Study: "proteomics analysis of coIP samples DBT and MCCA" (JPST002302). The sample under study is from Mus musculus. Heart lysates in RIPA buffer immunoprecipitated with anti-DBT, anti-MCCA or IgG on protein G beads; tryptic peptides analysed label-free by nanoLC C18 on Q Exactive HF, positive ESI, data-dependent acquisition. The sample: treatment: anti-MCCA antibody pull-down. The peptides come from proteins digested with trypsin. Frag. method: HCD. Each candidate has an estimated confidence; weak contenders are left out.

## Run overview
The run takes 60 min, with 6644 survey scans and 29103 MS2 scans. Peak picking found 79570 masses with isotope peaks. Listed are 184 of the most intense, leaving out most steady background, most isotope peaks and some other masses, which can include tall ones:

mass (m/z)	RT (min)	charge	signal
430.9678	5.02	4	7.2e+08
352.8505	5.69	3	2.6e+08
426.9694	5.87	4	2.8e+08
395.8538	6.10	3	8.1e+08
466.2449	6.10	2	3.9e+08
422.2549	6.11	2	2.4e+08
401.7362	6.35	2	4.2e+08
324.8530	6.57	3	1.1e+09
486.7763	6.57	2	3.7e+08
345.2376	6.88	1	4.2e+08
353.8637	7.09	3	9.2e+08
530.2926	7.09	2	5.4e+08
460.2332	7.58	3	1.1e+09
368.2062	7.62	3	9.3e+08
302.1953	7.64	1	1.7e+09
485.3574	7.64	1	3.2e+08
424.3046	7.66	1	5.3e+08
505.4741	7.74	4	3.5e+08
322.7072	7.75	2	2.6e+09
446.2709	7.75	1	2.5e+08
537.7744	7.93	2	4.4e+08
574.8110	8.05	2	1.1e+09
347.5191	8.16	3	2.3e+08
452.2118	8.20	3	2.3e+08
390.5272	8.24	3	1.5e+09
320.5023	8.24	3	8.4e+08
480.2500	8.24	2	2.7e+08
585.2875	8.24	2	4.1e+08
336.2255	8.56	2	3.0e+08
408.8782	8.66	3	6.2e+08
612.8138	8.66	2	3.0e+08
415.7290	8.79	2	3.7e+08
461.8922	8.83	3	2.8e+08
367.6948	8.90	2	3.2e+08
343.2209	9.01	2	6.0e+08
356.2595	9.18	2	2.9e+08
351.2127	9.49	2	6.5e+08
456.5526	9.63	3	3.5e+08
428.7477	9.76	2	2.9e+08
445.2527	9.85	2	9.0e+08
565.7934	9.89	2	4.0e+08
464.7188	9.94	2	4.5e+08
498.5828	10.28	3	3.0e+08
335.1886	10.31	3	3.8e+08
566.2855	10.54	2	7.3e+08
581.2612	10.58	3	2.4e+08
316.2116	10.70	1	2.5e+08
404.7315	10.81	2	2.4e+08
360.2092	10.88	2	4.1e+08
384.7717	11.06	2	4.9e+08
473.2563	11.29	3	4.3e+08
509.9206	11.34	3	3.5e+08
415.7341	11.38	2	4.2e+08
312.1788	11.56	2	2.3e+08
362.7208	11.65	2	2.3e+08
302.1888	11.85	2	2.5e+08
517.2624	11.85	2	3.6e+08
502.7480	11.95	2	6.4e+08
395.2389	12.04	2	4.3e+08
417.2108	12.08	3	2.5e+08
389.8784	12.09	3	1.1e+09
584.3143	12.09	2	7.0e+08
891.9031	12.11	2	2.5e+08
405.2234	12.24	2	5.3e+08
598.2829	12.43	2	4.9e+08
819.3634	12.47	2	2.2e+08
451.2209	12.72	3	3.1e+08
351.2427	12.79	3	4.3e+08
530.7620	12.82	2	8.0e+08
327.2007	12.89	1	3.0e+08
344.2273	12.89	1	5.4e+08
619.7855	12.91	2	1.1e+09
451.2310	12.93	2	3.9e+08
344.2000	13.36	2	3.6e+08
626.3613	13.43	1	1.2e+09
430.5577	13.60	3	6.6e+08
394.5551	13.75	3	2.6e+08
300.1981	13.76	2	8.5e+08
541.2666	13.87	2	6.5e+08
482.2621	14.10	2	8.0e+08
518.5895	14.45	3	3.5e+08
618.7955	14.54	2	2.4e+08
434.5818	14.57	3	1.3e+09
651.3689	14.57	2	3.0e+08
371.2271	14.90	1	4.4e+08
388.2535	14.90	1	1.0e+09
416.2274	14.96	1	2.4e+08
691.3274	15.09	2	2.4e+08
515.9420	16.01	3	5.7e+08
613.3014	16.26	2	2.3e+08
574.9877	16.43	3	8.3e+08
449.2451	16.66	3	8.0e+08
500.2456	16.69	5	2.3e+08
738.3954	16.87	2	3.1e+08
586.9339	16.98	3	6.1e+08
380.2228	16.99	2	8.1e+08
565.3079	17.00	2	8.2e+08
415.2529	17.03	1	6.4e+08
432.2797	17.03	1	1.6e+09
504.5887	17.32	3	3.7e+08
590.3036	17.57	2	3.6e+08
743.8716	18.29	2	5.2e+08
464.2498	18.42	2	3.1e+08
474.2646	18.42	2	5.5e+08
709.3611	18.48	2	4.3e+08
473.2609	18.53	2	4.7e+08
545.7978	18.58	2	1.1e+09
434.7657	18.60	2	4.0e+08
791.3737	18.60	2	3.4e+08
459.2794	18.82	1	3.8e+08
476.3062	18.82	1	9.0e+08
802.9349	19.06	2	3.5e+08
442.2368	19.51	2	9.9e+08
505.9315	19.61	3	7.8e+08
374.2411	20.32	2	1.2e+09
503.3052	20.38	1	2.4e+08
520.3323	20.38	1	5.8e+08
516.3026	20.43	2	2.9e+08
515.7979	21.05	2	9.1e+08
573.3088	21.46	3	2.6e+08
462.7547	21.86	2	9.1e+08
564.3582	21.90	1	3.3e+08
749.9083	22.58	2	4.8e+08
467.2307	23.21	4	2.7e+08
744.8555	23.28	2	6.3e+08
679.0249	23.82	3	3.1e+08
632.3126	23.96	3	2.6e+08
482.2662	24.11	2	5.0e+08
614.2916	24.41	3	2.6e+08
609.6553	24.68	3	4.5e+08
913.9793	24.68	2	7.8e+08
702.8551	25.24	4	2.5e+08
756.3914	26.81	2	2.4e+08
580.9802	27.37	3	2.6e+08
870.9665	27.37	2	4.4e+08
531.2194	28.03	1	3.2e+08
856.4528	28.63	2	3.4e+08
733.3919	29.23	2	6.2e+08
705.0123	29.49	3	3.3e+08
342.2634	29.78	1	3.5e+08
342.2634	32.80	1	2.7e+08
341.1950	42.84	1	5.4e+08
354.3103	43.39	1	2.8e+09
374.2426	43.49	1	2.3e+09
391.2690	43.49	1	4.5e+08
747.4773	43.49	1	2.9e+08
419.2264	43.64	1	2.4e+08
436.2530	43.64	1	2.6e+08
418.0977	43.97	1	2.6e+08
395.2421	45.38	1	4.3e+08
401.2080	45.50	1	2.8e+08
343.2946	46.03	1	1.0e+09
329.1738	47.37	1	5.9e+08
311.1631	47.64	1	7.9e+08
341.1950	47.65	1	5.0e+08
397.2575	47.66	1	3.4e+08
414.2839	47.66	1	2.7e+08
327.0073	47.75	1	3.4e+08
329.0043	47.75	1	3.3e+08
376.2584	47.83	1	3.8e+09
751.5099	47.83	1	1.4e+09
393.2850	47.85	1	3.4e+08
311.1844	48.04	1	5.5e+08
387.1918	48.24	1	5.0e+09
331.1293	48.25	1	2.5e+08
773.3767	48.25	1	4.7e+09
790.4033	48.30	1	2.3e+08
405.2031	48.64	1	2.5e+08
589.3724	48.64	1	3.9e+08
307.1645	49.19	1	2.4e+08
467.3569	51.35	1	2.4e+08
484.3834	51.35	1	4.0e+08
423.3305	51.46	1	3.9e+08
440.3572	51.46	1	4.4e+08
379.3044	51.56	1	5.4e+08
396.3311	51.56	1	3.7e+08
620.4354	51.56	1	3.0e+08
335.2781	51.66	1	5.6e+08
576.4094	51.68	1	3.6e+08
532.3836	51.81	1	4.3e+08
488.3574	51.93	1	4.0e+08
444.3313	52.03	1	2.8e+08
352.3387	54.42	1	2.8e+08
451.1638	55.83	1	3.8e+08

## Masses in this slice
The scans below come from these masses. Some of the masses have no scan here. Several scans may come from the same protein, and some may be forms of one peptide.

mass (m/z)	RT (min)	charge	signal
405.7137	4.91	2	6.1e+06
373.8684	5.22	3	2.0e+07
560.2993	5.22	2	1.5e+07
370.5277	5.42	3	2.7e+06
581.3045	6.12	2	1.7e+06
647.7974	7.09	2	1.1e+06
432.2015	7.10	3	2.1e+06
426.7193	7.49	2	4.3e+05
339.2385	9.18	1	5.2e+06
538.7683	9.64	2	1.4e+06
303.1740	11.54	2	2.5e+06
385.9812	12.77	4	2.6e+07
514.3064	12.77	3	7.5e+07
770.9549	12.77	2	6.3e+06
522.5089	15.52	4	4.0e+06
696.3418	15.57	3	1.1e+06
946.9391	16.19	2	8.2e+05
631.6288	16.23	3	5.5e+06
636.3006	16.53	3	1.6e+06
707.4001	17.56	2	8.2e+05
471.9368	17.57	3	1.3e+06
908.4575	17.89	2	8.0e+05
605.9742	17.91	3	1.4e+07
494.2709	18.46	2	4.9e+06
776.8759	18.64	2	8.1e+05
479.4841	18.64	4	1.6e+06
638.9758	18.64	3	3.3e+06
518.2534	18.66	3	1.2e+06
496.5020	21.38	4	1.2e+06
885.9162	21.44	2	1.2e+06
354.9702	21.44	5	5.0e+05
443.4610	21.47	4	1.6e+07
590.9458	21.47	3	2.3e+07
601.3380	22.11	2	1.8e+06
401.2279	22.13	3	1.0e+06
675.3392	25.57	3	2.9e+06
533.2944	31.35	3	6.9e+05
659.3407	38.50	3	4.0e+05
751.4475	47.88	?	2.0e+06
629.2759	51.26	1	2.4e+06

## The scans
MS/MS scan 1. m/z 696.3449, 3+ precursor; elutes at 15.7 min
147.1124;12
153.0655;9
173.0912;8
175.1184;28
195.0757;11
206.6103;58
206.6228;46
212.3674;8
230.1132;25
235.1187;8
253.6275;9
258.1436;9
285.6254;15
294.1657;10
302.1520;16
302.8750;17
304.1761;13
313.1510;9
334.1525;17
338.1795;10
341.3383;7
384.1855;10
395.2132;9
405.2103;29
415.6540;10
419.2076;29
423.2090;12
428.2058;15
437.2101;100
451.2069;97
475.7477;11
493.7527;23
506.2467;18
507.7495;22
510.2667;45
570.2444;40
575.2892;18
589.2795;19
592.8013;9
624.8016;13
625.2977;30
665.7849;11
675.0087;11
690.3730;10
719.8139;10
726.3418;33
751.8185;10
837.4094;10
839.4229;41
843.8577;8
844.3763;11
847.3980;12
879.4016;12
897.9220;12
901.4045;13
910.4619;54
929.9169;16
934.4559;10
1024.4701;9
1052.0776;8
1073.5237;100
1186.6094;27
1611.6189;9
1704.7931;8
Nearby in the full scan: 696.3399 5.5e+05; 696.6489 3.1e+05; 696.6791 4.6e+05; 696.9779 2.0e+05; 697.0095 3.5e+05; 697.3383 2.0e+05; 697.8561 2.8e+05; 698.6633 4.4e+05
Interpretation: RHEM[Oxidation]PPHIYAITDTAYR
Probability: 0.99
Not ruled out: n/a
Peaks accounted for: 173.09 internal-TA, 175.12 y1, 235.12 internal-PH, 285.63 b4²⁺, 294.17 b2, 313.15 y5²⁺, 334.15 b5²⁺, 338.18 y2, 395.21 a3, 423.21 b3, 451.21 b7²⁺, 506.25 b4-CH4SO, 507.75 b8²⁺, 510.27 y4, 570.24 b4, 589.28 b9²⁺, 624.80 b10²⁺, 625.30 y5, 675.01 p-CH4SO³⁺, 726.34 y6, 837.41 b7-CH4SO, 839.42 y7, 901.40 b7, 910.46 y8, 1073.52 y9, 1186.61 y10

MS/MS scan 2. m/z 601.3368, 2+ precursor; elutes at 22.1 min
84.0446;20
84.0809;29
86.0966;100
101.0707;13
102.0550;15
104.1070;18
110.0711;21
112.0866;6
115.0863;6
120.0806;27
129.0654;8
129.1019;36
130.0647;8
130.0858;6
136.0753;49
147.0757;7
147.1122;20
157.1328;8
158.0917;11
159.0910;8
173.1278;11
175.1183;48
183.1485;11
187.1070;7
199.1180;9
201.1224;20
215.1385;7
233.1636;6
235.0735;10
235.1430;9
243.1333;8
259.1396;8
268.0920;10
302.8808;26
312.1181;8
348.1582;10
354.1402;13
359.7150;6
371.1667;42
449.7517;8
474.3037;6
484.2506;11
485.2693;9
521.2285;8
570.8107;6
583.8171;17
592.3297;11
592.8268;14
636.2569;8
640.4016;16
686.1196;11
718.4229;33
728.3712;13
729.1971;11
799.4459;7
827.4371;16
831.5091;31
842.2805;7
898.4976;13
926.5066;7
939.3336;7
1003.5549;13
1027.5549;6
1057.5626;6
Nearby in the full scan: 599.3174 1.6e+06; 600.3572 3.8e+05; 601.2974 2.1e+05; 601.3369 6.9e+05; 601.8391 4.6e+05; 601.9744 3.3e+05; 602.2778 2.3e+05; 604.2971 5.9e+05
Interpretation: [Acetyl]-RGDLPFVVTR
Probability: 0.85
Not ruled out: n/a
Peaks accounted for: 86.10 imm(L/I), 112.09 imm(R-NH3), 120.08 imm(F), 158.09 y1-NH3, 173.13 internal-VT-CO, 175.12 y1, 199.12 b1, 201.12 internal-VT, 259.14 y2-NH3, 354.14 b3-NH3, 359.72 y6²⁺, 371.17 b3, 474.30 y4, 484.25 b4, 592.33 p-H2O²⁺, 592.83 p-NH3²⁺, 718.42 y6, 728.37 b6, 799.45 a7, 827.44 b7, 831.51 y7, 926.51 b8, 1003.55 y9, 1027.55 b9

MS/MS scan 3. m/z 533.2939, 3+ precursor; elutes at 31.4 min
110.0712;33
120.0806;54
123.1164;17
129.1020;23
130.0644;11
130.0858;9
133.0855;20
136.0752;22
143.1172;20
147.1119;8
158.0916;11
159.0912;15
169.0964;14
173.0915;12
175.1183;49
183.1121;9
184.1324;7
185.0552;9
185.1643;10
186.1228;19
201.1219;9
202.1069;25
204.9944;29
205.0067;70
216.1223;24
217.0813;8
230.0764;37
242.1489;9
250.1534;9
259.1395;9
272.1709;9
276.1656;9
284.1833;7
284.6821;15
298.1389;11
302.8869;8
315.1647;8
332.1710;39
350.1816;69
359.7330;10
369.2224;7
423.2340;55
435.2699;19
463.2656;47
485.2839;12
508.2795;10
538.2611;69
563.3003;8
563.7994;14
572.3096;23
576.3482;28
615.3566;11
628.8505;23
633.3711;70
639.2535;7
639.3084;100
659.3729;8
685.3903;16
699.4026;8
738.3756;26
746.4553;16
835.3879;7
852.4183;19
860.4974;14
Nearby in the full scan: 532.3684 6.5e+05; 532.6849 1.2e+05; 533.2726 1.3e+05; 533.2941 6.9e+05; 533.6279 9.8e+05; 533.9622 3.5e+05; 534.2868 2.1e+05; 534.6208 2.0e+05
Interpretation: [Delta:H(2)C(2)]-VSHLLGINVTDFTR
Probability: 0.85
Not ruled out: n/a
Peaks accounted for: 110.07 imm(H), 120.08 imm(F), 158.09 y1-NH3, 175.12 y1, 183.11 internal-VT-H2O, 201.12 internal-VT, 217.08 internal-TD, 259.14 y2-NH3, 276.17 y2, 315.16 internal-NVT, 332.17 b3-H2O, 350.18 b3, 423.23 y3, 435.27 a4, 463.27 b4, 538.26 y4, 576.35 b5, 615.36 b6-H2O, 633.37 b6, 639.31 y5, 738.38 y6, 746.46 b7, 835.39 y7-NH3, 852.42 y7, 860.50 b8

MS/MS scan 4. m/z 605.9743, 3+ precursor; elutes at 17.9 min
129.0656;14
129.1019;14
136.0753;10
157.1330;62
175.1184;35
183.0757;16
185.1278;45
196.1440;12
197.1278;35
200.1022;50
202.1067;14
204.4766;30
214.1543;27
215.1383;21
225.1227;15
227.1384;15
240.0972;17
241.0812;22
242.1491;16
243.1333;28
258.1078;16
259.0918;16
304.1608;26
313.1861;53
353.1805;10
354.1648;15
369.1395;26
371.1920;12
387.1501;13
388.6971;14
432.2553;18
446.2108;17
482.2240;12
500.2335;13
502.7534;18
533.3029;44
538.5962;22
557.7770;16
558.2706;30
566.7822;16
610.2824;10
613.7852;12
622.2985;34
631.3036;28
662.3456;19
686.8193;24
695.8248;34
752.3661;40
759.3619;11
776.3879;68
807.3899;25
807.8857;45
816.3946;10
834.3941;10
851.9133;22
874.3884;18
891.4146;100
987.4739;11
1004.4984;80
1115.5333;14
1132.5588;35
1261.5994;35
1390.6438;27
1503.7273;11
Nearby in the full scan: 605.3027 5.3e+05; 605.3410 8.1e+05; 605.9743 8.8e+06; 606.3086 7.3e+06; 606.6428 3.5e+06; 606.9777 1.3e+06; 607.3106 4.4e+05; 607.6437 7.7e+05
Interpretation: IAQLEEQLDNETKER
Probability: 0.99
Not ruled out: n/a
Peaks accounted for: 157.13 a2, 175.12 y1, 185.13 b2, 200.10 internal-AQ, 214.15 internal-QL-CO, 215.14 internal-LE-CO, 225.12 internal-LE-H2O, 240.10 internal-EQ-H2O, 241.08 internal-EE-H2O, 242.15 internal-QL, 243.13 internal-LE, 258.11 internal-EQ, 259.09 internal-EE, 304.16 y2, 313.19 b3, 353.18 internal-QLE-H2O, 369.14 internal-EEQ-H2O, 371.19 internal-QLE, 387.15 internal-EEQ, 388.70 y6²⁺, 432.26 y3, 446.21 y7²⁺, 500.23 internal-QLEE, 502.75 y8²⁺, 533.30 y4, 557.78 y9-H2O²⁺, 558.27 y9-NH3²⁺, 566.78 y9²⁺, 622.30 y10-H2O²⁺, 631.30 y10²⁺, 662.35 y5, 686.82 y11-H2O²⁺, 695.82 y11²⁺, 752.37 y12²⁺, 759.36 y6-NH3, 776.39 y6, 807.39 y13-H2O²⁺, 807.89 y13-NH3²⁺, 816.39 y13²⁺, 851.91 y14²⁺, 874.39 y7-NH3, 891.41 y7, 987.47 y8-NH3, 1004.50 y8, 1115.53 y9-NH3, 1132.56 y9, 1261.60 y10, 1390.64 y11, 1503.73 y12

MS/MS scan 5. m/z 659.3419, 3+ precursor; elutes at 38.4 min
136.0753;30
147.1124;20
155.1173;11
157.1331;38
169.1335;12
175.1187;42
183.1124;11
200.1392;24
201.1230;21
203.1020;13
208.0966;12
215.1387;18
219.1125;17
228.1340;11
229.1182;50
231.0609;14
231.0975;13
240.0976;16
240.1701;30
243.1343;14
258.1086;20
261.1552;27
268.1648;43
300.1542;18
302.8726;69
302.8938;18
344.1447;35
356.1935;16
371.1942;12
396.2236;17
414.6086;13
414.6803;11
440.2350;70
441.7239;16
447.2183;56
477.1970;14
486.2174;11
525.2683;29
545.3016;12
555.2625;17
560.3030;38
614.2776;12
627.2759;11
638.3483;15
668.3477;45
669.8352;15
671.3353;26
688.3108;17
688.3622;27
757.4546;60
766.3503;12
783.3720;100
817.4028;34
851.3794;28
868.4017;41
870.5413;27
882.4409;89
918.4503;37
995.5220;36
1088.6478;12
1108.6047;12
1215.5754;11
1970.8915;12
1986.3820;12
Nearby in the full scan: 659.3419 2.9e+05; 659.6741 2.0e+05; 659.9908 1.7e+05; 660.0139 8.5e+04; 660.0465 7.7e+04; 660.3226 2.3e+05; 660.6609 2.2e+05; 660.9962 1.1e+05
Interpretation: [Delta:H(2)C(2)]-LQQELDDLLVDLDHQR
Probability: 0.90
Not ruled out: n/a
Peaks accounted for: 175.12 y1, 240.17 a2, 268.16 b2, 344.14 internal-LDD, 371.19 internal-QEL, 396.22 b3, 440.24 y3, 441.72 y7²⁺, 486.22 internal-QELD, 525.27 b4, 555.26 y4, 638.35 b5, 668.35 y5, 669.84 y11²⁺, 766.35 y6-NH3, 783.37 y6, 851.38 b7-NH3, 868.40 b7, 882.44 y7, 995.52 y8, 1108.60 y9

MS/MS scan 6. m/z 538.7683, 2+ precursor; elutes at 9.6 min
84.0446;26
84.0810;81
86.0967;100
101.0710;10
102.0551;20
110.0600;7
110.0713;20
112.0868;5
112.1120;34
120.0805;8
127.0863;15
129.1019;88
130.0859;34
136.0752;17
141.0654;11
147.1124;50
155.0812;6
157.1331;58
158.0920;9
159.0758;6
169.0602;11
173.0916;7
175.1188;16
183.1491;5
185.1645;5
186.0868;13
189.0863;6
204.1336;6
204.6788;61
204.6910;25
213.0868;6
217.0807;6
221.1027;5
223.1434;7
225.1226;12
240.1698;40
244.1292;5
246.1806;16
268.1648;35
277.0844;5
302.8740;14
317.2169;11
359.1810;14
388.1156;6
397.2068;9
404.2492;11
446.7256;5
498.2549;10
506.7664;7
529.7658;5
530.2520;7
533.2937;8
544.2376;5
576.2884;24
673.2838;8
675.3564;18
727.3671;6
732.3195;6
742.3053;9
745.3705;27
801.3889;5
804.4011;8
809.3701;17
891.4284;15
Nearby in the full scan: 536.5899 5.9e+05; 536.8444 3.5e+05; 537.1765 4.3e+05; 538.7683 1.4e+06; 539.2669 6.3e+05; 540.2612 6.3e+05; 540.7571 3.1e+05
Interpretation: [Delta:H(2)C(2)]-LQEM[Oxidation]ESAVK
Probability: 0.90
Not ruled out: n/a
Peaks accounted for: 84.04 imm(E-H2O), 84.08 imm(K-NH3), 86.10 imm(L/I), 101.07 imm(Q), 102.06 imm(E), 112.11 a1, 129.10 y1-H2O, 130.09 y1-NH3, 147.11 y1, 240.17 a2, 246.18 y2, 268.16 b2, 317.22 y3, 397.21 b3, 404.25 y4, 506.77 p-CH4SO²⁺, 529.77 p-H2O²⁺, 530.25 p-NH3²⁺, 533.29 y5, 544.24 b4, 673.28 b5, 742.31 b6-H2O, 745.37 y7-CH4SO, 809.37 y7

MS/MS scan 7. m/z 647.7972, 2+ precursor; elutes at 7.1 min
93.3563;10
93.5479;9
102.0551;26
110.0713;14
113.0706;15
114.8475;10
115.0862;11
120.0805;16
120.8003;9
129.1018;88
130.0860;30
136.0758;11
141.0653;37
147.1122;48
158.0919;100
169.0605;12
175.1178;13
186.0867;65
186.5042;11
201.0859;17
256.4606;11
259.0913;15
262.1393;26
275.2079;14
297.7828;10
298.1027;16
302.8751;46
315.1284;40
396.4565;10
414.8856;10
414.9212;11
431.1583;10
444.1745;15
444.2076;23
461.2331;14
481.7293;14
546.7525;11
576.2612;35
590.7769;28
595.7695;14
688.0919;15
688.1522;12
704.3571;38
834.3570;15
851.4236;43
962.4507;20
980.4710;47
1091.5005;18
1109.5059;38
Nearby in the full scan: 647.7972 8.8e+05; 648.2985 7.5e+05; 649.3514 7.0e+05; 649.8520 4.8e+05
Interpretation: NAEQ[Deamidated]FKDQADK
Probability: 0.99
Not ruled out: n/a
Peaks accounted for: 102.06 imm(E), 120.08 imm(F), 129.10 y1-H2O, 130.09 y1-NH3, 147.11 y1, 158.09 a2, 169.06 b2-NH3, 186.09 b2, 201.09 internal-AE, 259.09 internal-EQ[Deamidated], 262.14 y2, 298.10 b3-NH3, 315.13 b3, 444.17 b4, 444.21 y4-NH3, 461.23 y4, 481.73 y8-H2O²⁺, 546.75 y9-NH3²⁺, 576.26 y5, 590.78 y10²⁺, 704.36 y6, 834.36 b7, 851.42 y7, 962.45 y8-H2O, 980.47 y8, 1091.50 y9-H2O, 1109.51 y9

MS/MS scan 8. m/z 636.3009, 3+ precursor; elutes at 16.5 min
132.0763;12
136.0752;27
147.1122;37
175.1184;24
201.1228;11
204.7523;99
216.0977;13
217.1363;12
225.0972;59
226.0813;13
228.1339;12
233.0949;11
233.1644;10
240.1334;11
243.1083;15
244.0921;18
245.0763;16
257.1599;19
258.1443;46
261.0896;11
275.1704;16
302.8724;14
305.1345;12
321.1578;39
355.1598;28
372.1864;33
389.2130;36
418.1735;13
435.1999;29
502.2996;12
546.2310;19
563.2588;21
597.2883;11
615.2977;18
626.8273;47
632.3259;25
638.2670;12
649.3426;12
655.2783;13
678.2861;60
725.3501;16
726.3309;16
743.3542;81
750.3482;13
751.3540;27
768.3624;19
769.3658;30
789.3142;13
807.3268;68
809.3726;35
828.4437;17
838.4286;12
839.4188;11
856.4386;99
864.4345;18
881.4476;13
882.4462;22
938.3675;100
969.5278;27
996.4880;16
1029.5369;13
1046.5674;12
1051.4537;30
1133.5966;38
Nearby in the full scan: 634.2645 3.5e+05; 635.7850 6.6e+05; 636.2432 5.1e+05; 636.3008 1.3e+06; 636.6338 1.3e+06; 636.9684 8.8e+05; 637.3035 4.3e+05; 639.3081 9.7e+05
Interpretation: KLEEDQIIMEDQNC[Propionamide]K
Probability: 0.90
Not ruled out: n/a
Peaks accounted for: 147.11 y1, 216.10 internal-DQ-CO, 233.09 internal-ME-CO, 243.11 internal-QN, 244.09 internal-DQ, 245.08 internal-ED, 261.09 internal-ME, 321.16 y2, 418.17 y3-NH3, 435.20 y3, 546.23 y4-NH3, 563.26 y4, 597.29 b5-H2O, 615.30 b5, 678.29 y5, 725.35 b6-H2O, 726.33 b6-NH3, 743.35 b6, 789.31 y6-H2O, 807.33 y6, 828.44 a7, 838.43 b7-H2O, 839.42 b7-NH3, 856.44 b7, 938.37 y7, 969.53 b8, 1051.45 y8

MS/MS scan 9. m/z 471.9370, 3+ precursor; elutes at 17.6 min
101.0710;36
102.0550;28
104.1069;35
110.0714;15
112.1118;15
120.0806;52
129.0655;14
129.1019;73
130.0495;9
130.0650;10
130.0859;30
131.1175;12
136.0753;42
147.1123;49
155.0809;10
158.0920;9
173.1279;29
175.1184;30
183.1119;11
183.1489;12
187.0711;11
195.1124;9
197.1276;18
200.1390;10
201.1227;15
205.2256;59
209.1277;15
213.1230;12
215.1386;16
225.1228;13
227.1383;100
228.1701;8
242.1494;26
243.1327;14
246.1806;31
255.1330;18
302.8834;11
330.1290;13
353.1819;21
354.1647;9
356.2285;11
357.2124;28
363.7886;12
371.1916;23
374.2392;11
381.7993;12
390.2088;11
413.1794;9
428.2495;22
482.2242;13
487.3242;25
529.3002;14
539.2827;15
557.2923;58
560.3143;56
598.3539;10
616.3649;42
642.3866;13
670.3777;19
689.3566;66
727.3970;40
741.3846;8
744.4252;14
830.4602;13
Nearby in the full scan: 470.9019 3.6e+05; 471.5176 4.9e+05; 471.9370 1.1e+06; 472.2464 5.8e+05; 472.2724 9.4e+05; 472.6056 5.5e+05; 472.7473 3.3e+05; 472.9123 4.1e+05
Interpretation: KVEAQ[Deamidated]LQELQVK
Probability: 0.99
Not ruled out: n/a
Peaks accounted for: 101.07 imm(Q), 102.06 imm(E), 129.10 y1-H2O, 130.09 y1-NH3, 147.11 y1, 228.17 b2, 246.18 y2, 330.13 internal-EAQ[Deamidated], 356.23 y3-H2O, 357.21 b3, 371.19 internal-Q[Deamidated]LQ, 374.24 y3, 428.25 b4, 487.32 y4, 529.30 y9²⁺, 539.28 b5-H2O, 557.29 b5, 598.35 y5-H2O, 616.36 y5, 670.38 b6, 727.40 y6-NH3, 744.43 y6

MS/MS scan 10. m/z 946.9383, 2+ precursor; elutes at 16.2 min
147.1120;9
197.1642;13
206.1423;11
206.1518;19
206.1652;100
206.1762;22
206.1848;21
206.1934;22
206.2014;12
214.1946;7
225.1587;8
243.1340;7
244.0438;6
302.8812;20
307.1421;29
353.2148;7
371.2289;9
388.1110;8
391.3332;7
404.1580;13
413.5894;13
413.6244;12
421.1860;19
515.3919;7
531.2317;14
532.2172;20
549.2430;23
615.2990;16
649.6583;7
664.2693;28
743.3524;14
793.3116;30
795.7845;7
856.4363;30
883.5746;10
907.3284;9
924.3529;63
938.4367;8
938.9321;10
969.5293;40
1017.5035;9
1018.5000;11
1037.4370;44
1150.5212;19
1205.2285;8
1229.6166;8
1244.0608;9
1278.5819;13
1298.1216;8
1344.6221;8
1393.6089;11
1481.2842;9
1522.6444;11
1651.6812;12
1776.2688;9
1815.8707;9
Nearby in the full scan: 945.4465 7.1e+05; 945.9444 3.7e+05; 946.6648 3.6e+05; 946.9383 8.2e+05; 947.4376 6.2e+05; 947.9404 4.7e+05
Against scan 8, this peptide measures about 14.02 Da lighter. Shared peaks include scan 8's b5, b6, b7, b8 and y1. Moved by the same mass: that scan's y2 to 307.14, y3 to 421.19, y4 to 549.24, y5 to 664.27, y6 to 793.31.
Interpretation: KLEEDQIIMEDQNC[Carbamidomethyl]K
Probability: 0.99
Not ruled out: n/a
Peaks accounted for: 147.11 y1, 214.19 a2, 225.16 b2-NH3, 243.13 internal-LE, 307.14 y2, 353.21 b3-H2O, 371.23 b3, 404.16 y3-NH3, 421.19 y3, 531.23 y4-H2O, 532.22 y4-NH3, 549.24 y4, 615.30 b5, 664.27 y5, 743.35 b6, 793.31 y6, 856.44 b7, 907.33 y7-NH3, 924.35 y7, 938.44 p-NH3²⁺, 938.93 p-NH3²⁺ M+1, 969.53 b8, 1037.44 y8, 1150.52 y9, 1229.62 b10, 1278.58 y10, 1344.62 b11, 1393.61 y11, 1522.64 y12, 1651.68 y13

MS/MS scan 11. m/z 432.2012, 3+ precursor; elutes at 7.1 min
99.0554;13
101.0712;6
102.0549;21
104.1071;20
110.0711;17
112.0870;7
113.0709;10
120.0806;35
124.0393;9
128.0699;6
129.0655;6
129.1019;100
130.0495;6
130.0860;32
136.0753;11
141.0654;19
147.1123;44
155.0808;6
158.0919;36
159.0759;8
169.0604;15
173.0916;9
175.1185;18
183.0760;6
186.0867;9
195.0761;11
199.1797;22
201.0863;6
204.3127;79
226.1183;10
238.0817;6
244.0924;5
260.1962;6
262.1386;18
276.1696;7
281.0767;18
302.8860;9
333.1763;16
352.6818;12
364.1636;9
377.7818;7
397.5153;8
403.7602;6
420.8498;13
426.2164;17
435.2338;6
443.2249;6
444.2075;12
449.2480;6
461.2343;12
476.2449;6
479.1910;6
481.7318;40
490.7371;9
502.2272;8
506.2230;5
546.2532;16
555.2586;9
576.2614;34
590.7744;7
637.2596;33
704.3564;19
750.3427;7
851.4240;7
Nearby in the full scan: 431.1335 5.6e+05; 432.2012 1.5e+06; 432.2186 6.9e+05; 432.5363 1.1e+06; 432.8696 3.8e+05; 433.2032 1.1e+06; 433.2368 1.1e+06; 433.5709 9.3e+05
Same neutral mass as scan 7, at another charge and at about the same time. Recurring here: scan 7's b2, y1, y2, y4, y5, y6, y7 and y10²⁺.
Interpretation: NAEQ[Deamidated]FKDQADK
Probability: 0.99
Not ruled out: n/a
Peaks accounted for: 101.07 imm(Q), 102.05 imm(E), 120.08 imm(F), 129.10 y1-H2O, 130.09 y1-NH3, 147.11 y1, 158.09 a2, 169.06 b2-NH3, 173.09 internal-AE-CO, 183.08 internal-AE-H2O, 186.09 b2, 201.09 internal-AE, 244.09 internal-DQ, 262.14 y2, 276.17 internal-FK, 333.18 y3, 352.68 y6²⁺, 426.22 y7²⁺, 443.22 y4-H2O, 444.21 y4-NH3, 461.23 y4, 481.73 y8-H2O²⁺, 490.74 y8²⁺, 546.25 y9-H2O²⁺, 555.26 y9²⁺, 576.26 y5, 590.77 y10²⁺, 704.36 y6, 851.42 y7

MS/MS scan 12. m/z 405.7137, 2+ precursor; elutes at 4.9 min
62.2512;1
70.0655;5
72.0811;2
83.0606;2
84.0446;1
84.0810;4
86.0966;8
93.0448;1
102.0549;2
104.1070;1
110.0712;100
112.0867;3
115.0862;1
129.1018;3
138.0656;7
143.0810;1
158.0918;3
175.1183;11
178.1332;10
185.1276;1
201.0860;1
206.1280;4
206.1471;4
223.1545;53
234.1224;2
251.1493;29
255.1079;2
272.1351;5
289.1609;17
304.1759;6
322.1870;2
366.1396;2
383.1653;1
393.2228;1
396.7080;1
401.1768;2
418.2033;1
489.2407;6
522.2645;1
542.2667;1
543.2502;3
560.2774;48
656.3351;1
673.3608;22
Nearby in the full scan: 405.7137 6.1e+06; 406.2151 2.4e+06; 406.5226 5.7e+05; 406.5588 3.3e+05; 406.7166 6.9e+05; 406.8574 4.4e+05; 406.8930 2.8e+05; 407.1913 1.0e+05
Interpretation: HLAAENR
Probability: 0.99
Not ruled out: n/a
Peaks accounted for: 84.04 imm(E-H2O), 86.10 imm(L/I), 102.05 imm(E), 110.07 imm(H), 112.09 imm(R-NH3), 115.09 internal-AA-CO, 143.08 internal-AA, 158.09 y1-NH3, 175.12 y1, 185.13 internal-LA, 201.09 internal-AE, 223.15 a2, 251.15 b2, 272.14 y2-NH3, 289.16 y2, 304.18 b3-H2O, 322.19 b3, 393.22 b4, 396.71 p-H2O²⁺, 401.18 y3-NH3, 418.20 y3, 489.24 y4, 522.26 b5, 542.27 y5-H2O, 543.25 y5-NH3, 560.28 y5, 656.34 y6-NH3, 673.36 y6

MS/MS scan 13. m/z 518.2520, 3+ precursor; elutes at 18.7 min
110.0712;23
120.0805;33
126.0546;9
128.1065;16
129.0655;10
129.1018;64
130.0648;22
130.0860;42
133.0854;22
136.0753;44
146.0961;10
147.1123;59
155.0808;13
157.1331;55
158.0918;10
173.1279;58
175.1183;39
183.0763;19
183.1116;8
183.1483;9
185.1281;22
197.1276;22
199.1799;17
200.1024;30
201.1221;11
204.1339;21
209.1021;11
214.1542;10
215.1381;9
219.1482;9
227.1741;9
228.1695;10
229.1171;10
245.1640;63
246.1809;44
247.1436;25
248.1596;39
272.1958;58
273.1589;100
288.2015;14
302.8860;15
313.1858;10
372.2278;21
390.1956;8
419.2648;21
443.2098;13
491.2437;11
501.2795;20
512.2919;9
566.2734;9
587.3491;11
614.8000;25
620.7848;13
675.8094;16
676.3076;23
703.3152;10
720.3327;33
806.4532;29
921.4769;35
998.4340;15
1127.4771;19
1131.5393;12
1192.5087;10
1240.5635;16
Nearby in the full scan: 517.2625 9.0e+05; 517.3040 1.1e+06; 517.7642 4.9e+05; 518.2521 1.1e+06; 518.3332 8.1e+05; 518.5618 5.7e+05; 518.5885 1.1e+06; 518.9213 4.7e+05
Compared with scan 4, this peptide measures about 263.17 Da lighter. The peaks in common include that scan's b2 and b3. Shifted by that mass, divided by the ion's charge: scan 4's y10 to 998.43 (y8 here), y11 to 1127.48 (y9 here), y12 to 1240.56 (y10 here), y12²⁺ to 620.78 (y10²⁺ here), y14²⁺ to 720.33 (y12²⁺ here).
Interpretation: IAQLEEQLDNETK with a sodium ion in place of a proton (+21.982 Da) (unlocalised)
Probability: 0.90
Not ruled out: n/a
Peaks accounted for: 129.10 y1-H2O, 130.09 y1-NH3, 147.11 y1, 157.13 a2, 185.13 b2, 248.16 y2, 313.19 b3, 491.24 y4, 620.78 y10²⁺, 675.81 y11-H2O²⁺, 676.31 y11-NH3²⁺, 720.33 y12²⁺, 998.43 y8, 1127.48 y9, 1240.56 y10

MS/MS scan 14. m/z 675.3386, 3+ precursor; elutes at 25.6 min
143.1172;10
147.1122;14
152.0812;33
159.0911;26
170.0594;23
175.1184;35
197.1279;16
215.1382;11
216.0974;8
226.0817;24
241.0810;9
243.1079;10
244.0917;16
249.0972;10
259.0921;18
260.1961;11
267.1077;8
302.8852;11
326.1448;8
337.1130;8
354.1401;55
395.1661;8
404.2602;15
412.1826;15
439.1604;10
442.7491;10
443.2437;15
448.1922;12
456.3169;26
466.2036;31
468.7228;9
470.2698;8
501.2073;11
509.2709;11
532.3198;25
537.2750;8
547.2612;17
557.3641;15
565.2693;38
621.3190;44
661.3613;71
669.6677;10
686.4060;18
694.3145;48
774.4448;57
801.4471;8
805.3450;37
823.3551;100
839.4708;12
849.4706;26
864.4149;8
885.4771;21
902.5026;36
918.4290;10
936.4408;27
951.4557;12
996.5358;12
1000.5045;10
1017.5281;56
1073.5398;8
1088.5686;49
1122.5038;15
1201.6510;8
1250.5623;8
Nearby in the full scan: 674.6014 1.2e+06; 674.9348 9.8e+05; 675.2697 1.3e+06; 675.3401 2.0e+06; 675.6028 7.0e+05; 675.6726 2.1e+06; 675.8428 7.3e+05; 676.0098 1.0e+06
Interpretation: [Acetyl]-HSQAVEELADQLEQTKR
Probability: 0.70
Not ruled out: n/a
Peaks accounted for: 152.08 a1, 175.12 y1, 216.10 internal-SQ, 241.08 internal-EE-H2O, 244.09 internal-DQ, 249.10 b2-H2O, 259.09 internal-EE, 267.11 b2, 395.17 b3, 404.26 y3, 412.18 b7²⁺, 442.75 y7-H2O²⁺, 443.24 y7-NH3²⁺, 448.19 b4-H2O, 466.20 b4, 468.72 b8²⁺, 509.27 y8²⁺, 532.32 y4, 537.28 a5, 547.26 b5-H2O, 565.27 b5, 661.36 y5, 669.67 p-NH3³⁺, 694.31 b6, 774.44 y6, 805.35 b7-H2O, 823.36 b7, 885.48 y7-NH3, 902.50 y7, 918.43 b8-H2O, 936.44 b8, 1000.50 y8-NH3, 1017.53 y8, 1088.57 y9, 1122.50 b10, 1201.65 y10, 1250.56 b11

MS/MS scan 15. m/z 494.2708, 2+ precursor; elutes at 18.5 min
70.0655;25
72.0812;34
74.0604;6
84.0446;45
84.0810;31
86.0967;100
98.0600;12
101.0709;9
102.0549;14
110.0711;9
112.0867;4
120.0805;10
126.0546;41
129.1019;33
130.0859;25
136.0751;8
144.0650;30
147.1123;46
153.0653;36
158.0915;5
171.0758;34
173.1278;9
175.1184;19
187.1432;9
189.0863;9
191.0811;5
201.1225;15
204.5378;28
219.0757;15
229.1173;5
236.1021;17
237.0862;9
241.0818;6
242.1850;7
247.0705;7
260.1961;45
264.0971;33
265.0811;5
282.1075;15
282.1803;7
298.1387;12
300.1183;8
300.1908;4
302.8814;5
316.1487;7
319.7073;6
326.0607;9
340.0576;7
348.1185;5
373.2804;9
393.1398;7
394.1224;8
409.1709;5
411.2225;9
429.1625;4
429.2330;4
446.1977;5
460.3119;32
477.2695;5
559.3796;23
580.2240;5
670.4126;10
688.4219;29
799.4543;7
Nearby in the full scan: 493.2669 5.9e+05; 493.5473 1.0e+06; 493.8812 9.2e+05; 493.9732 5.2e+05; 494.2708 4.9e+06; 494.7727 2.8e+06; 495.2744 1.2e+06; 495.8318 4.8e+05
Interpretation: [Acetyl]-EQEVSILK
Probability: 0.90
Not ruled out: n/a
Peaks accounted for: 72.08 imm(V), 84.04 imm(E-H2O), 84.08 imm(K-NH3), 86.10 imm(L/I), 101.07 imm(Q), 102.05 imm(E), 129.10 y1-H2O, 130.09 y1-NH3, 144.07 a1, 147.11 y1, 173.13 internal-SI-CO, 201.12 internal-SI, 229.12 internal-EV, 242.19 y2-H2O, 260.20 y2, 282.11 b2-H2O, 282.18 internal-VSI-H2O, 298.14 internal-EVS-H2O, 300.12 b2, 300.19 internal-VSI, 316.15 internal-EVS, 373.28 y3, 429.16 b3, 429.23 internal-EVSI, 460.31 y4, 559.38 y5, 670.41 y6-H2O, 688.42 y6, 799.45 y7-NH3

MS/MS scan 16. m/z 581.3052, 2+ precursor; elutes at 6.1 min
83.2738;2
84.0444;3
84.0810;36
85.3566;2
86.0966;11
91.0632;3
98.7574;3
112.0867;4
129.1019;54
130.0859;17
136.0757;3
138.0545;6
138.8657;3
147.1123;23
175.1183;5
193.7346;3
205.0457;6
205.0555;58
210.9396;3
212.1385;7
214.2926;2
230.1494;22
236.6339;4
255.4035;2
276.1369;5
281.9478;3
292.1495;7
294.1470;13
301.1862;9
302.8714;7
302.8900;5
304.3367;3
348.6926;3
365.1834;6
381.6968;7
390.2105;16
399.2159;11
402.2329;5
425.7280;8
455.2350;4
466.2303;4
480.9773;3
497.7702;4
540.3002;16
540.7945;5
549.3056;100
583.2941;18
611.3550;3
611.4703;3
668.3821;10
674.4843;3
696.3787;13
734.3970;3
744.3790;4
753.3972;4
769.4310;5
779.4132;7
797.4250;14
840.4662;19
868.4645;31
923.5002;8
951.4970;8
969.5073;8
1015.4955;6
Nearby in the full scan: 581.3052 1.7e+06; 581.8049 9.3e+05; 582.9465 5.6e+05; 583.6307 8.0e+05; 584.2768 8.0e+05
Interpretation: [Acetyl]-RQQQLTAM[Oxidation]K
Probability: 0.60
Not ruled out: n/a
Peaks accounted for: 84.04 imm(Q-NH3), 84.08 imm(K-NH3), 86.10 imm(L/I), 112.09 imm(R-NH3), 129.10 y1-H2O, 130.09 y1-NH3, 147.11 y1, 230.15 y2-CH4SO, 276.14 y2-H2O, 292.15 b4²⁺, 294.15 y2, 301.19 y3-CH4SO, 348.69 b5²⁺, 365.18 y3, 390.21 b6-H2O²⁺, 399.22 b6²⁺, 402.23 y4-CH4SO, 425.73 b7-H2O²⁺, 455.24 b3, 466.23 y4, 549.31 p-CH4SO²⁺, 583.29 b4, 668.38 a5, 696.38 b5, 769.43 a6, 779.41 b6-H2O, 797.43 b6, 840.47 a7, 868.46 b7, 951.50 b8-CH4SO, 1015.50 b8

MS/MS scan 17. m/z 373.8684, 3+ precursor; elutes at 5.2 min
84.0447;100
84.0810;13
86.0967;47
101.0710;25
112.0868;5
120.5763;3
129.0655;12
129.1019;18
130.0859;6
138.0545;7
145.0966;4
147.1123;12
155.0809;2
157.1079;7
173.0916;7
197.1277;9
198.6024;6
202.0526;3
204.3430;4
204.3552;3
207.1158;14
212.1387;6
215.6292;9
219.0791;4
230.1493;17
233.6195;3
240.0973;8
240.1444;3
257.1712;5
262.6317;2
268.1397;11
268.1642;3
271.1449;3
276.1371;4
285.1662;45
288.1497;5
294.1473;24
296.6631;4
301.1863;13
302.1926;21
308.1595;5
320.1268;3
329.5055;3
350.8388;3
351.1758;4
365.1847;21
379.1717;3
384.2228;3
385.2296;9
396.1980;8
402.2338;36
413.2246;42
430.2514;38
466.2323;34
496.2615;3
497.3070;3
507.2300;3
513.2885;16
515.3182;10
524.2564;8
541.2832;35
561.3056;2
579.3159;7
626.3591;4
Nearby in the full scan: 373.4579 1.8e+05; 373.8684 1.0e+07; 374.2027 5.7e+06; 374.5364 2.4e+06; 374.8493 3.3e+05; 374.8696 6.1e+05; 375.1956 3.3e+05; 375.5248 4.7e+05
Interpretation: RQQQLTAM[Oxidation]K
Probability: 0.99
Not ruled out: n/a
Peaks accounted for: 84.04 imm(Q-NH3), 84.08 imm(K-NH3), 86.10 imm(L/I), 101.07 imm(Q), 112.09 imm(R-NH3), 129.10 y1-H2O, 130.09 y1-NH3, 145.10 internal-TA-CO, 147.11 y1, 155.08 internal-TA-H2O, 173.09 internal-TA, 198.60 b3-NH3²⁺, 207.12 b3²⁺, 219.08 internal-AM[Oxidation], 230.15 y2-CH4SO, 233.62 y4²⁺, 257.17 a2, 262.63 b4-NH3²⁺, 268.14 b2-NH3, 271.14 b4²⁺, 276.14 y2-H2O, 285.17 b2, 294.15 y2, 301.19 y3-CH4SO, 320.13 internal-TAM[Oxidation], 365.18 y3, 385.23 a3, 396.20 b3-NH3, 402.23 y4-CH4SO, 413.22 b3, 466.23 y4, 513.29 a4, 515.32 y5-CH4SO, 524.26 b4-NH3, 541.28 b4, 561.31 y5-H2O, 579.32 y5

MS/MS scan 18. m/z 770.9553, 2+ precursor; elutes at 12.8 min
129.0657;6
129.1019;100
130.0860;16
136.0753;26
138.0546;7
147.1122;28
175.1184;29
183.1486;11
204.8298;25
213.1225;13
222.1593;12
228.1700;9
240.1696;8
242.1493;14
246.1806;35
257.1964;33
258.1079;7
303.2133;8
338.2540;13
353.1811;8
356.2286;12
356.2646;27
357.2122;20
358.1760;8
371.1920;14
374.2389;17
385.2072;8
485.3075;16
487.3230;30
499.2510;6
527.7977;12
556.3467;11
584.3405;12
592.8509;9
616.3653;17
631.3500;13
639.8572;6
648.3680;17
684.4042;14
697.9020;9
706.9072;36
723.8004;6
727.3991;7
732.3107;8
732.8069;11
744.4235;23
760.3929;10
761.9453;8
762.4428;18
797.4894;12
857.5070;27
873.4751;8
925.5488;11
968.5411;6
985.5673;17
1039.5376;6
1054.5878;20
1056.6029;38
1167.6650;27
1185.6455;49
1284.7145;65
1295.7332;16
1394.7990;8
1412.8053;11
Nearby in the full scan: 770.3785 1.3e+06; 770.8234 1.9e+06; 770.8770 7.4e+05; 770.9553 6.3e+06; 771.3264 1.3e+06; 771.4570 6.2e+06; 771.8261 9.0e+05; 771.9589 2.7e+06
Against scan 9, this peptide measures about 127.11 Da heavier. The peaks in common include that scan's y1, y2, y3, y4, y5 and y6. Moved by the same mass: that scan's b5 to 684.40 (b6 here), b6 to 797.49 (b7 here).
Interpretation: KKVEAQLQELQVK
Probability: 0.99
Not ruled out: n/a
Peaks accounted for: 129.10 y1-H2O, 130.09 y1-NH3, 147.11 y1, 228.17 y2-H2O, 240.17 b2-NH3, 242.15 internal-QL, 246.18 y2, 257.20 b2, 258.11 internal-QE, 338.25 b3-H2O, 353.18 internal-LQE-H2O, 356.23 y3-H2O, 356.26 b3, 357.21 y3-NH3, 371.19 internal-LQE, 374.24 y3, 485.31 b4, 487.32 y4, 499.25 internal-QLQE, 527.80 b9²⁺, 556.35 b5, 584.34 b10²⁺, 616.37 y5, 639.86 b11-NH3²⁺, 648.37 b11²⁺, 684.40 b6, 697.90 b12²⁺, 706.91 y12²⁺, 727.40 y6-NH3, 744.42 y6, 761.95 p-H2O²⁺, 762.44 p-NH3²⁺, 797.49 b7, 857.51 y7, 925.55 b8, 968.54 y8-NH3, 985.57 y8, 1054.59 b9, 1056.60 y9, 1167.67 b10, 1185.65 y10, 1284.71 y11, 1295.73 b11, 1394.80 b12, 1412.81 y12

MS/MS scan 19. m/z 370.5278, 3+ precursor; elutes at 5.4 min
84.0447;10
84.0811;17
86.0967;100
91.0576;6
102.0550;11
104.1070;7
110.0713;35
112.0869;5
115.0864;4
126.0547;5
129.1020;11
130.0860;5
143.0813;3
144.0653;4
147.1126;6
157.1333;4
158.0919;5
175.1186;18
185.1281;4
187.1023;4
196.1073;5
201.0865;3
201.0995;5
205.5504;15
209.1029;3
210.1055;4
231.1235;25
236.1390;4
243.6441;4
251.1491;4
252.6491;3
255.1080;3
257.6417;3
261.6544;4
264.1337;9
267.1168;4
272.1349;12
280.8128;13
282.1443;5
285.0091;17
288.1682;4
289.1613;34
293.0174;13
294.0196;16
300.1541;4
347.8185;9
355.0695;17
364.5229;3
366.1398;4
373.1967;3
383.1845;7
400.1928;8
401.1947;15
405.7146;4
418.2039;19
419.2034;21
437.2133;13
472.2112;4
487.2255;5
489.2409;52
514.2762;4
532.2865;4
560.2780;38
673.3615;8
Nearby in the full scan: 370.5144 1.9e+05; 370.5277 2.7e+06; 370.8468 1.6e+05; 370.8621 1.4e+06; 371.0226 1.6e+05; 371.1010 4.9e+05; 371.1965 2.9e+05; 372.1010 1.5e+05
Relative to scan 12, this peptide measures about 299.15 Da heavier. Shared peaks include that scan's y1, y2, y3, y4, y5 and y6.
Interpretation: [Acetyl]-EKHLAAENR
Probability: 0.55
Not ruled out: EK[Acetyl]HLAAENR 0.30
The doubt is over which residue is modified.
Peaks accounted for under the best match: 84.04 imm(E-H2O), 84.08 imm(K-NH3), 86.10 imm(L/I), 102.06 imm(E), 110.07 imm(H), 112.09 imm(R-NH3), 115.09 internal-AA-CO, 143.08 internal-AA, 144.07 a1, 157.13 internal-LA-CO, 158.09 y1-NH3, 175.12 y1, 185.13 internal-LA, 201.09 internal-AE, 210.11 b3-H2O²⁺, 251.15 internal-HL, 272.13 y2-NH3, 282.14 b2-H2O, 289.16 y2, 300.15 b2, 364.52 p-H2O³⁺, 400.19 y3-H2O, 405.71 y7²⁺, 418.20 y3, 419.20 b3-H2O, 437.21 b3, 472.21 y4-NH3, 489.24 y4, 532.29 b4-H2O, 560.28 y5, 673.36 y6

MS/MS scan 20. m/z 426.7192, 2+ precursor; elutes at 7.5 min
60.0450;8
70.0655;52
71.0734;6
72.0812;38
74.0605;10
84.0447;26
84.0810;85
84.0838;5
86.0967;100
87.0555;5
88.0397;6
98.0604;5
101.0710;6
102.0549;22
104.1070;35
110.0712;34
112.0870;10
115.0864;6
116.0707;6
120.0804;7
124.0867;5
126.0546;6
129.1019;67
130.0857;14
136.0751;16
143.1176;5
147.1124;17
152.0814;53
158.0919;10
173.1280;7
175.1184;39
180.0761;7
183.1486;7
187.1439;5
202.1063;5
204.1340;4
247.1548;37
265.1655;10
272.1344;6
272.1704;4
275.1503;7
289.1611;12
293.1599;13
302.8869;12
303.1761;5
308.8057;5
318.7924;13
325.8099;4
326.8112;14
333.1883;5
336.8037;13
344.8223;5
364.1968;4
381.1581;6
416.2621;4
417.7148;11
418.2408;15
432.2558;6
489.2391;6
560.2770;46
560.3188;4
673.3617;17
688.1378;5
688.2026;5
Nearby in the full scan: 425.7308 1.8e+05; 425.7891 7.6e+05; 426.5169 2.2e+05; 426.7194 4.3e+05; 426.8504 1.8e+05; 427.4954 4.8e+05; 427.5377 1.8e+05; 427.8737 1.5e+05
Compared with scan 12, this peptide measures about 42.01 Da heavier. Shared peaks include scan 12's y1, y2, y4, y5 and y6. Shifted by that mass: that scan's b2 to 293.16, b3 to 364.20.
Interpretation: [Acetyl]-HLAAENR
Probability: 0.80
Not ruled out: n/a
Peaks accounted for: 84.04 imm(E-H2O), 86.10 imm(L/I), 87.06 imm(N), 102.05 imm(E), 110.07 imm(H), 112.09 imm(R-NH3), 152.08 a1, 158.09 y1-NH3, 175.12 y1, 180.08 b1, 265.17 a2, 272.13 y2-NH3, 275.15 b2-H2O, 289.16 y2, 293.16 b2, 364.20 b3, 417.71 p-H2O²⁺, 489.24 y4, 560.28 y5, 673.36 y6

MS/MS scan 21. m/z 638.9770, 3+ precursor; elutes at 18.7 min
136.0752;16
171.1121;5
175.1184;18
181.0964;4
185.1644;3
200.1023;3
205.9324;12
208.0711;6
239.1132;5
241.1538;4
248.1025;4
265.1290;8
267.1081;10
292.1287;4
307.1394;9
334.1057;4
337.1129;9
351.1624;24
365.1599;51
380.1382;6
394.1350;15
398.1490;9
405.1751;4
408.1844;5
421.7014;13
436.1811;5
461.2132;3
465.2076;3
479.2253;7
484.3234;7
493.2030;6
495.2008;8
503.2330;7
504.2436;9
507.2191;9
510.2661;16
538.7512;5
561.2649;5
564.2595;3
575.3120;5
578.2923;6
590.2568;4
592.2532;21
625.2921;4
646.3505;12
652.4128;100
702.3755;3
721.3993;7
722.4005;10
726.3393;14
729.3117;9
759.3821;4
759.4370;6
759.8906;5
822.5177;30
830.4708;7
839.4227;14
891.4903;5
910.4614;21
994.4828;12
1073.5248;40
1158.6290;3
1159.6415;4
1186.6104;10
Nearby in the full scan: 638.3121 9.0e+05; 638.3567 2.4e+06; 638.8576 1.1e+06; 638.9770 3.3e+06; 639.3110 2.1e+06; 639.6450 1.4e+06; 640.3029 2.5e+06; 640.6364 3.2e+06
Relative to scan 1, the neutral mass is about 172.10 Da lighter. Recurring here: scan 1's y1, y4, y5, y6, y7, y8, y9 and y10. Shifted by that mass, divided by the ion's charge: that scan's b4 to 398.15 (b3 here), b5²⁺ to 248.10 (b4²⁺ here), b7 to 729.31 (b6 here), b7²⁺ to 365.16 (b6²⁺ here), b8²⁺ to 421.70 (b7²⁺ here).
Interpretation: HEMPPHIYAITDTAYR
Probability: 0.99
Not ruled out: n/a
Peaks accounted for: 136.08 imm(Y), 175.12 y1, 239.11 a2, 248.10 b4²⁺, 267.11 b2, 365.16 b6²⁺, 380.14 b3-H2O, 398.15 b3, 421.70 b7²⁺, 495.20 b4, 503.23 b8²⁺, 510.27 y4, 538.75 b9²⁺, 564.26 a5, 592.25 b5, 625.29 y5, 726.34 y6, 729.31 b6, 759.38 y13²⁺, 759.89 y13²⁺ M+1, 839.42 y7, 910.46 y8, 1073.52 y9, 1186.61 y10

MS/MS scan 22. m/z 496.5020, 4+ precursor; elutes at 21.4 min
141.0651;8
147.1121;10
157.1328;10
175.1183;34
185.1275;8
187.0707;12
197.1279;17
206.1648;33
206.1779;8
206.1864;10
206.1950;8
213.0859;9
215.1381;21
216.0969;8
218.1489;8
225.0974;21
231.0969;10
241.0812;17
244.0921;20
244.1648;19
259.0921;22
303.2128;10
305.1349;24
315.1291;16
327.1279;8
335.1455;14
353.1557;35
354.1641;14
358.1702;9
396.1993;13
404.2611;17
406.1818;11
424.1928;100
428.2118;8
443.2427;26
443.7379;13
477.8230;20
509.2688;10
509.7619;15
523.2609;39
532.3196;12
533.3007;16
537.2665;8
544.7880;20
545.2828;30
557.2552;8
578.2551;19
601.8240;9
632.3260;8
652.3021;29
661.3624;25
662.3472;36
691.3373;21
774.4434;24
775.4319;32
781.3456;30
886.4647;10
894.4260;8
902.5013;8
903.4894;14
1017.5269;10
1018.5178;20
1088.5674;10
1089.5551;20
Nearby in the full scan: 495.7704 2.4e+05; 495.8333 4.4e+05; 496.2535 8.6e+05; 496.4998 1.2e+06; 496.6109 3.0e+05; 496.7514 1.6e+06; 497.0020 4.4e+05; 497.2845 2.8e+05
Interpretation: HSQAVEELADQLEQ[Deamidated]TKR
Probability: 0.60
Not ruled out: HSQAVEELADQLEQTKR at M+1 0.25; HSQAVEELADQ[Deamidated]LEQTKR 0.10
Peaks accounted for under the best match: 157.13 internal-LA-CO, 175.12 y1, 185.13 internal-LA, 187.07 internal-AD, 213.09 internal-Q[Deamidated]T-H2O, 216.10 internal-SQ, 225.10 b2, 231.10 internal-Q[Deamidated]T, 241.08 internal-EE-H2O, 244.09 internal-DQ, 259.09 internal-EE, 303.21 y2, 315.13 internal-ADQ, 335.15 b3-H2O, 353.16 b3, 396.20 a4, 404.26 y3, 406.18 b4-H2O, 424.19 b4, 428.21 internal-QAVE, 443.24 y7-H2O²⁺, 443.74 y7-NH3²⁺, 509.76 y8²⁺, 523.26 b5, 533.30 y4, 545.28 y9²⁺, 601.82 y10²⁺, 652.30 b6, 662.35 y5, 775.43 y6, 781.35 b7, 886.46 y7-NH3, 894.43 b8, 903.49 y7, 1018.52 y8, 1089.56 y9

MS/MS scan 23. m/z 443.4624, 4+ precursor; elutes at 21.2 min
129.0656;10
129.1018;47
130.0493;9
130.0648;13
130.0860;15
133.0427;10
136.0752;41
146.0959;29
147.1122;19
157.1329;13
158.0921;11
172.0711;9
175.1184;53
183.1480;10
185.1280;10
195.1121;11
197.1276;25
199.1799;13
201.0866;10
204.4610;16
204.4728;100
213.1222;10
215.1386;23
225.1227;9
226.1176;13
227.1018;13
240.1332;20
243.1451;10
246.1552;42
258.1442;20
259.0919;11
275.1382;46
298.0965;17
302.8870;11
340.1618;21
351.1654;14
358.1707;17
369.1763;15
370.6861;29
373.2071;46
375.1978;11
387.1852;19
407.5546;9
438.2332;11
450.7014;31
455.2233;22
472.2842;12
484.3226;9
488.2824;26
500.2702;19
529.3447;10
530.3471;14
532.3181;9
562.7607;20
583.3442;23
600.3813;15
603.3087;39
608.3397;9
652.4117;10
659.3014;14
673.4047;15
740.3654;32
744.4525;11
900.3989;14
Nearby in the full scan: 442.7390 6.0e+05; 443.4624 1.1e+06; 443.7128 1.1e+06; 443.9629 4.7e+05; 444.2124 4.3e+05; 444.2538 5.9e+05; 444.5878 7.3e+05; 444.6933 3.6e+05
Interpretation: KQ[Deamidated]ELEEIC[Carbamidomethyl]HDLEAR
Probability: 0.98
Not ruled out: n/a
Peaks accounted for: 133.04 imm(C(cam)), 158.09 y1-NH3, 175.12 y1, 240.13 b2-H2O, 246.16 y2, 258.14 b2, 358.17 y3-NH3, 369.18 b3-H2O, 370.69 y6²⁺, 375.20 y3, 387.19 b3, 450.70 y7²⁺, 488.28 y4, 500.27 b4, 562.76 y9-H2O²⁺, 603.31 y5, 740.37 y6, 900.40 y7

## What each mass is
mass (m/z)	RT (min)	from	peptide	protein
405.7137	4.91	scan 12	HLAAENR	Myh9
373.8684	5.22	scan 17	RQQQLTAM[Oxidation]K	Myh9 (or a close relative)
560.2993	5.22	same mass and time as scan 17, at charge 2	RQQQLTAM[Oxidation]K	Myh9 (or a close relative)
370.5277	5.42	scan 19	[Acetyl]-EKHLAAENR (site uncertain)	Myh9
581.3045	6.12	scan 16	[Acetyl]-RQQQLTAM[Oxidation]K (uncertain)	Myh9 (or a close relative), if the peptide is right
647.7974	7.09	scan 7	NAEQ[Deamidated]FKDQADK	Myh9
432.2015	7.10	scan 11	NAEQ[Deamidated]FKDQADK	Myh9
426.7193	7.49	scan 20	[Acetyl]-HLAAENR (uncertain)	Myh9, if the peptide is right
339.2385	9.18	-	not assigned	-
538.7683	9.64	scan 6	[Delta:H(2)C(2)]-LQEM[Oxidation]ESAVK	Myh9
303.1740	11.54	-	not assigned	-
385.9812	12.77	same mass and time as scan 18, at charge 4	KKVEAQLQELQVK	Myh9
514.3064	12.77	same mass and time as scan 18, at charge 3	KKVEAQLQELQVK	Myh9
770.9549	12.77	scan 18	KKVEAQLQELQVK	Myh9
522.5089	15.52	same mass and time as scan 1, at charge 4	RHEM[Oxidation]PPHIYAITDTAYR	Myh9
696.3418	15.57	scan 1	RHEM[Oxidation]PPHIYAITDTAYR	Myh9
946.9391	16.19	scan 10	KLEEDQIIMEDQNC[Carbamidomethyl]K	Myh9
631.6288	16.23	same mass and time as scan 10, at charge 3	KLEEDQIIMEDQNC[Carbamidomethyl]K	Myh9
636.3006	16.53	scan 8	KLEEDQIIMEDQNC[Propionamide]K	Myh9
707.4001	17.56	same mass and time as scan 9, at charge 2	KVEAQ[Deamidated]LQELQVK	Myh9
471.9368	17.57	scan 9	KVEAQ[Deamidated]LQELQVK	Myh9
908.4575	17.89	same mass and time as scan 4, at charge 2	IAQLEEQLDNETKER	Myh9
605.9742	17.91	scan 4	IAQLEEQLDNETKER	Myh9
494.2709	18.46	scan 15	[Acetyl]-EQEVSILK	Myh9
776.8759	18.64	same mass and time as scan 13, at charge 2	IAQLEEQLDNETK and a sodium ion in place of a proton (+21.982 Da), position not fixed by the fragments	Myh9
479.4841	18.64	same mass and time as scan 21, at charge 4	HEMPPHIYAITDTAYR	Myh9
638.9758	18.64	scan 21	HEMPPHIYAITDTAYR	Myh9
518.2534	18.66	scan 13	IAQLEEQLDNETK and a sodium ion in place of a proton (+21.982 Da), position not fixed by the fragments	Myh9
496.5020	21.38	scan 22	HSQAVEELADQLEQ[Deamidated]TKR (modification uncertain)	Myh9
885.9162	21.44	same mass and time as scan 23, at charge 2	KQ[Deamidated]ELEEIC[Carbamidomethyl]HDLEAR	Myh9
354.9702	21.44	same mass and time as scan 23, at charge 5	KQ[Deamidated]ELEEIC[Carbamidomethyl]HDLEAR	Myh9
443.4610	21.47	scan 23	KQ[Deamidated]ELEEIC[Carbamidomethyl]HDLEAR	Myh9
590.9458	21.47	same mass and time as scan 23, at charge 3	KQ[Deamidated]ELEEIC[Carbamidomethyl]HDLEAR	Myh9
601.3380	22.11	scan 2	[Acetyl]-RGDLPFVVTR	Myh9
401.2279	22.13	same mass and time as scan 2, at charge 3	[Acetyl]-RGDLPFVVTR	Myh9
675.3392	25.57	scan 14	[Acetyl]-HSQAVEELADQLEQTKR (uncertain)	Myh9, if the peptide is right
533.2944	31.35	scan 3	[Delta:H(2)C(2)]-VSHLLGINVTDFTR	Myh9
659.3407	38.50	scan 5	[Delta:H(2)C(2)]-LQQELDDLLVDLDHQR	Myh9
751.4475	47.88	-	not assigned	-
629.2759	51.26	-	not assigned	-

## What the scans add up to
- Scans 1, 2, 3, 4, 5, 6, 7, 8, 9, 10, 11, 12, 13, 15, 17, 18, 19, 21, 22 and 23: 18 peptides of Myosin-9 (Myh9, Q8VDD5). These scans cover residues 143-159, 374-387, 802-810, 859-867, 910-923, 975-989, 1166-1173, 1194-1210, 1248-1260, 1418-1433, 1794-1802, 1816-1830, 1857-1867 and 1923-1932 of its 1960 residues. 1 of the peptides could also come from a close relative. Scans 14, 16 and 20 may belong here too.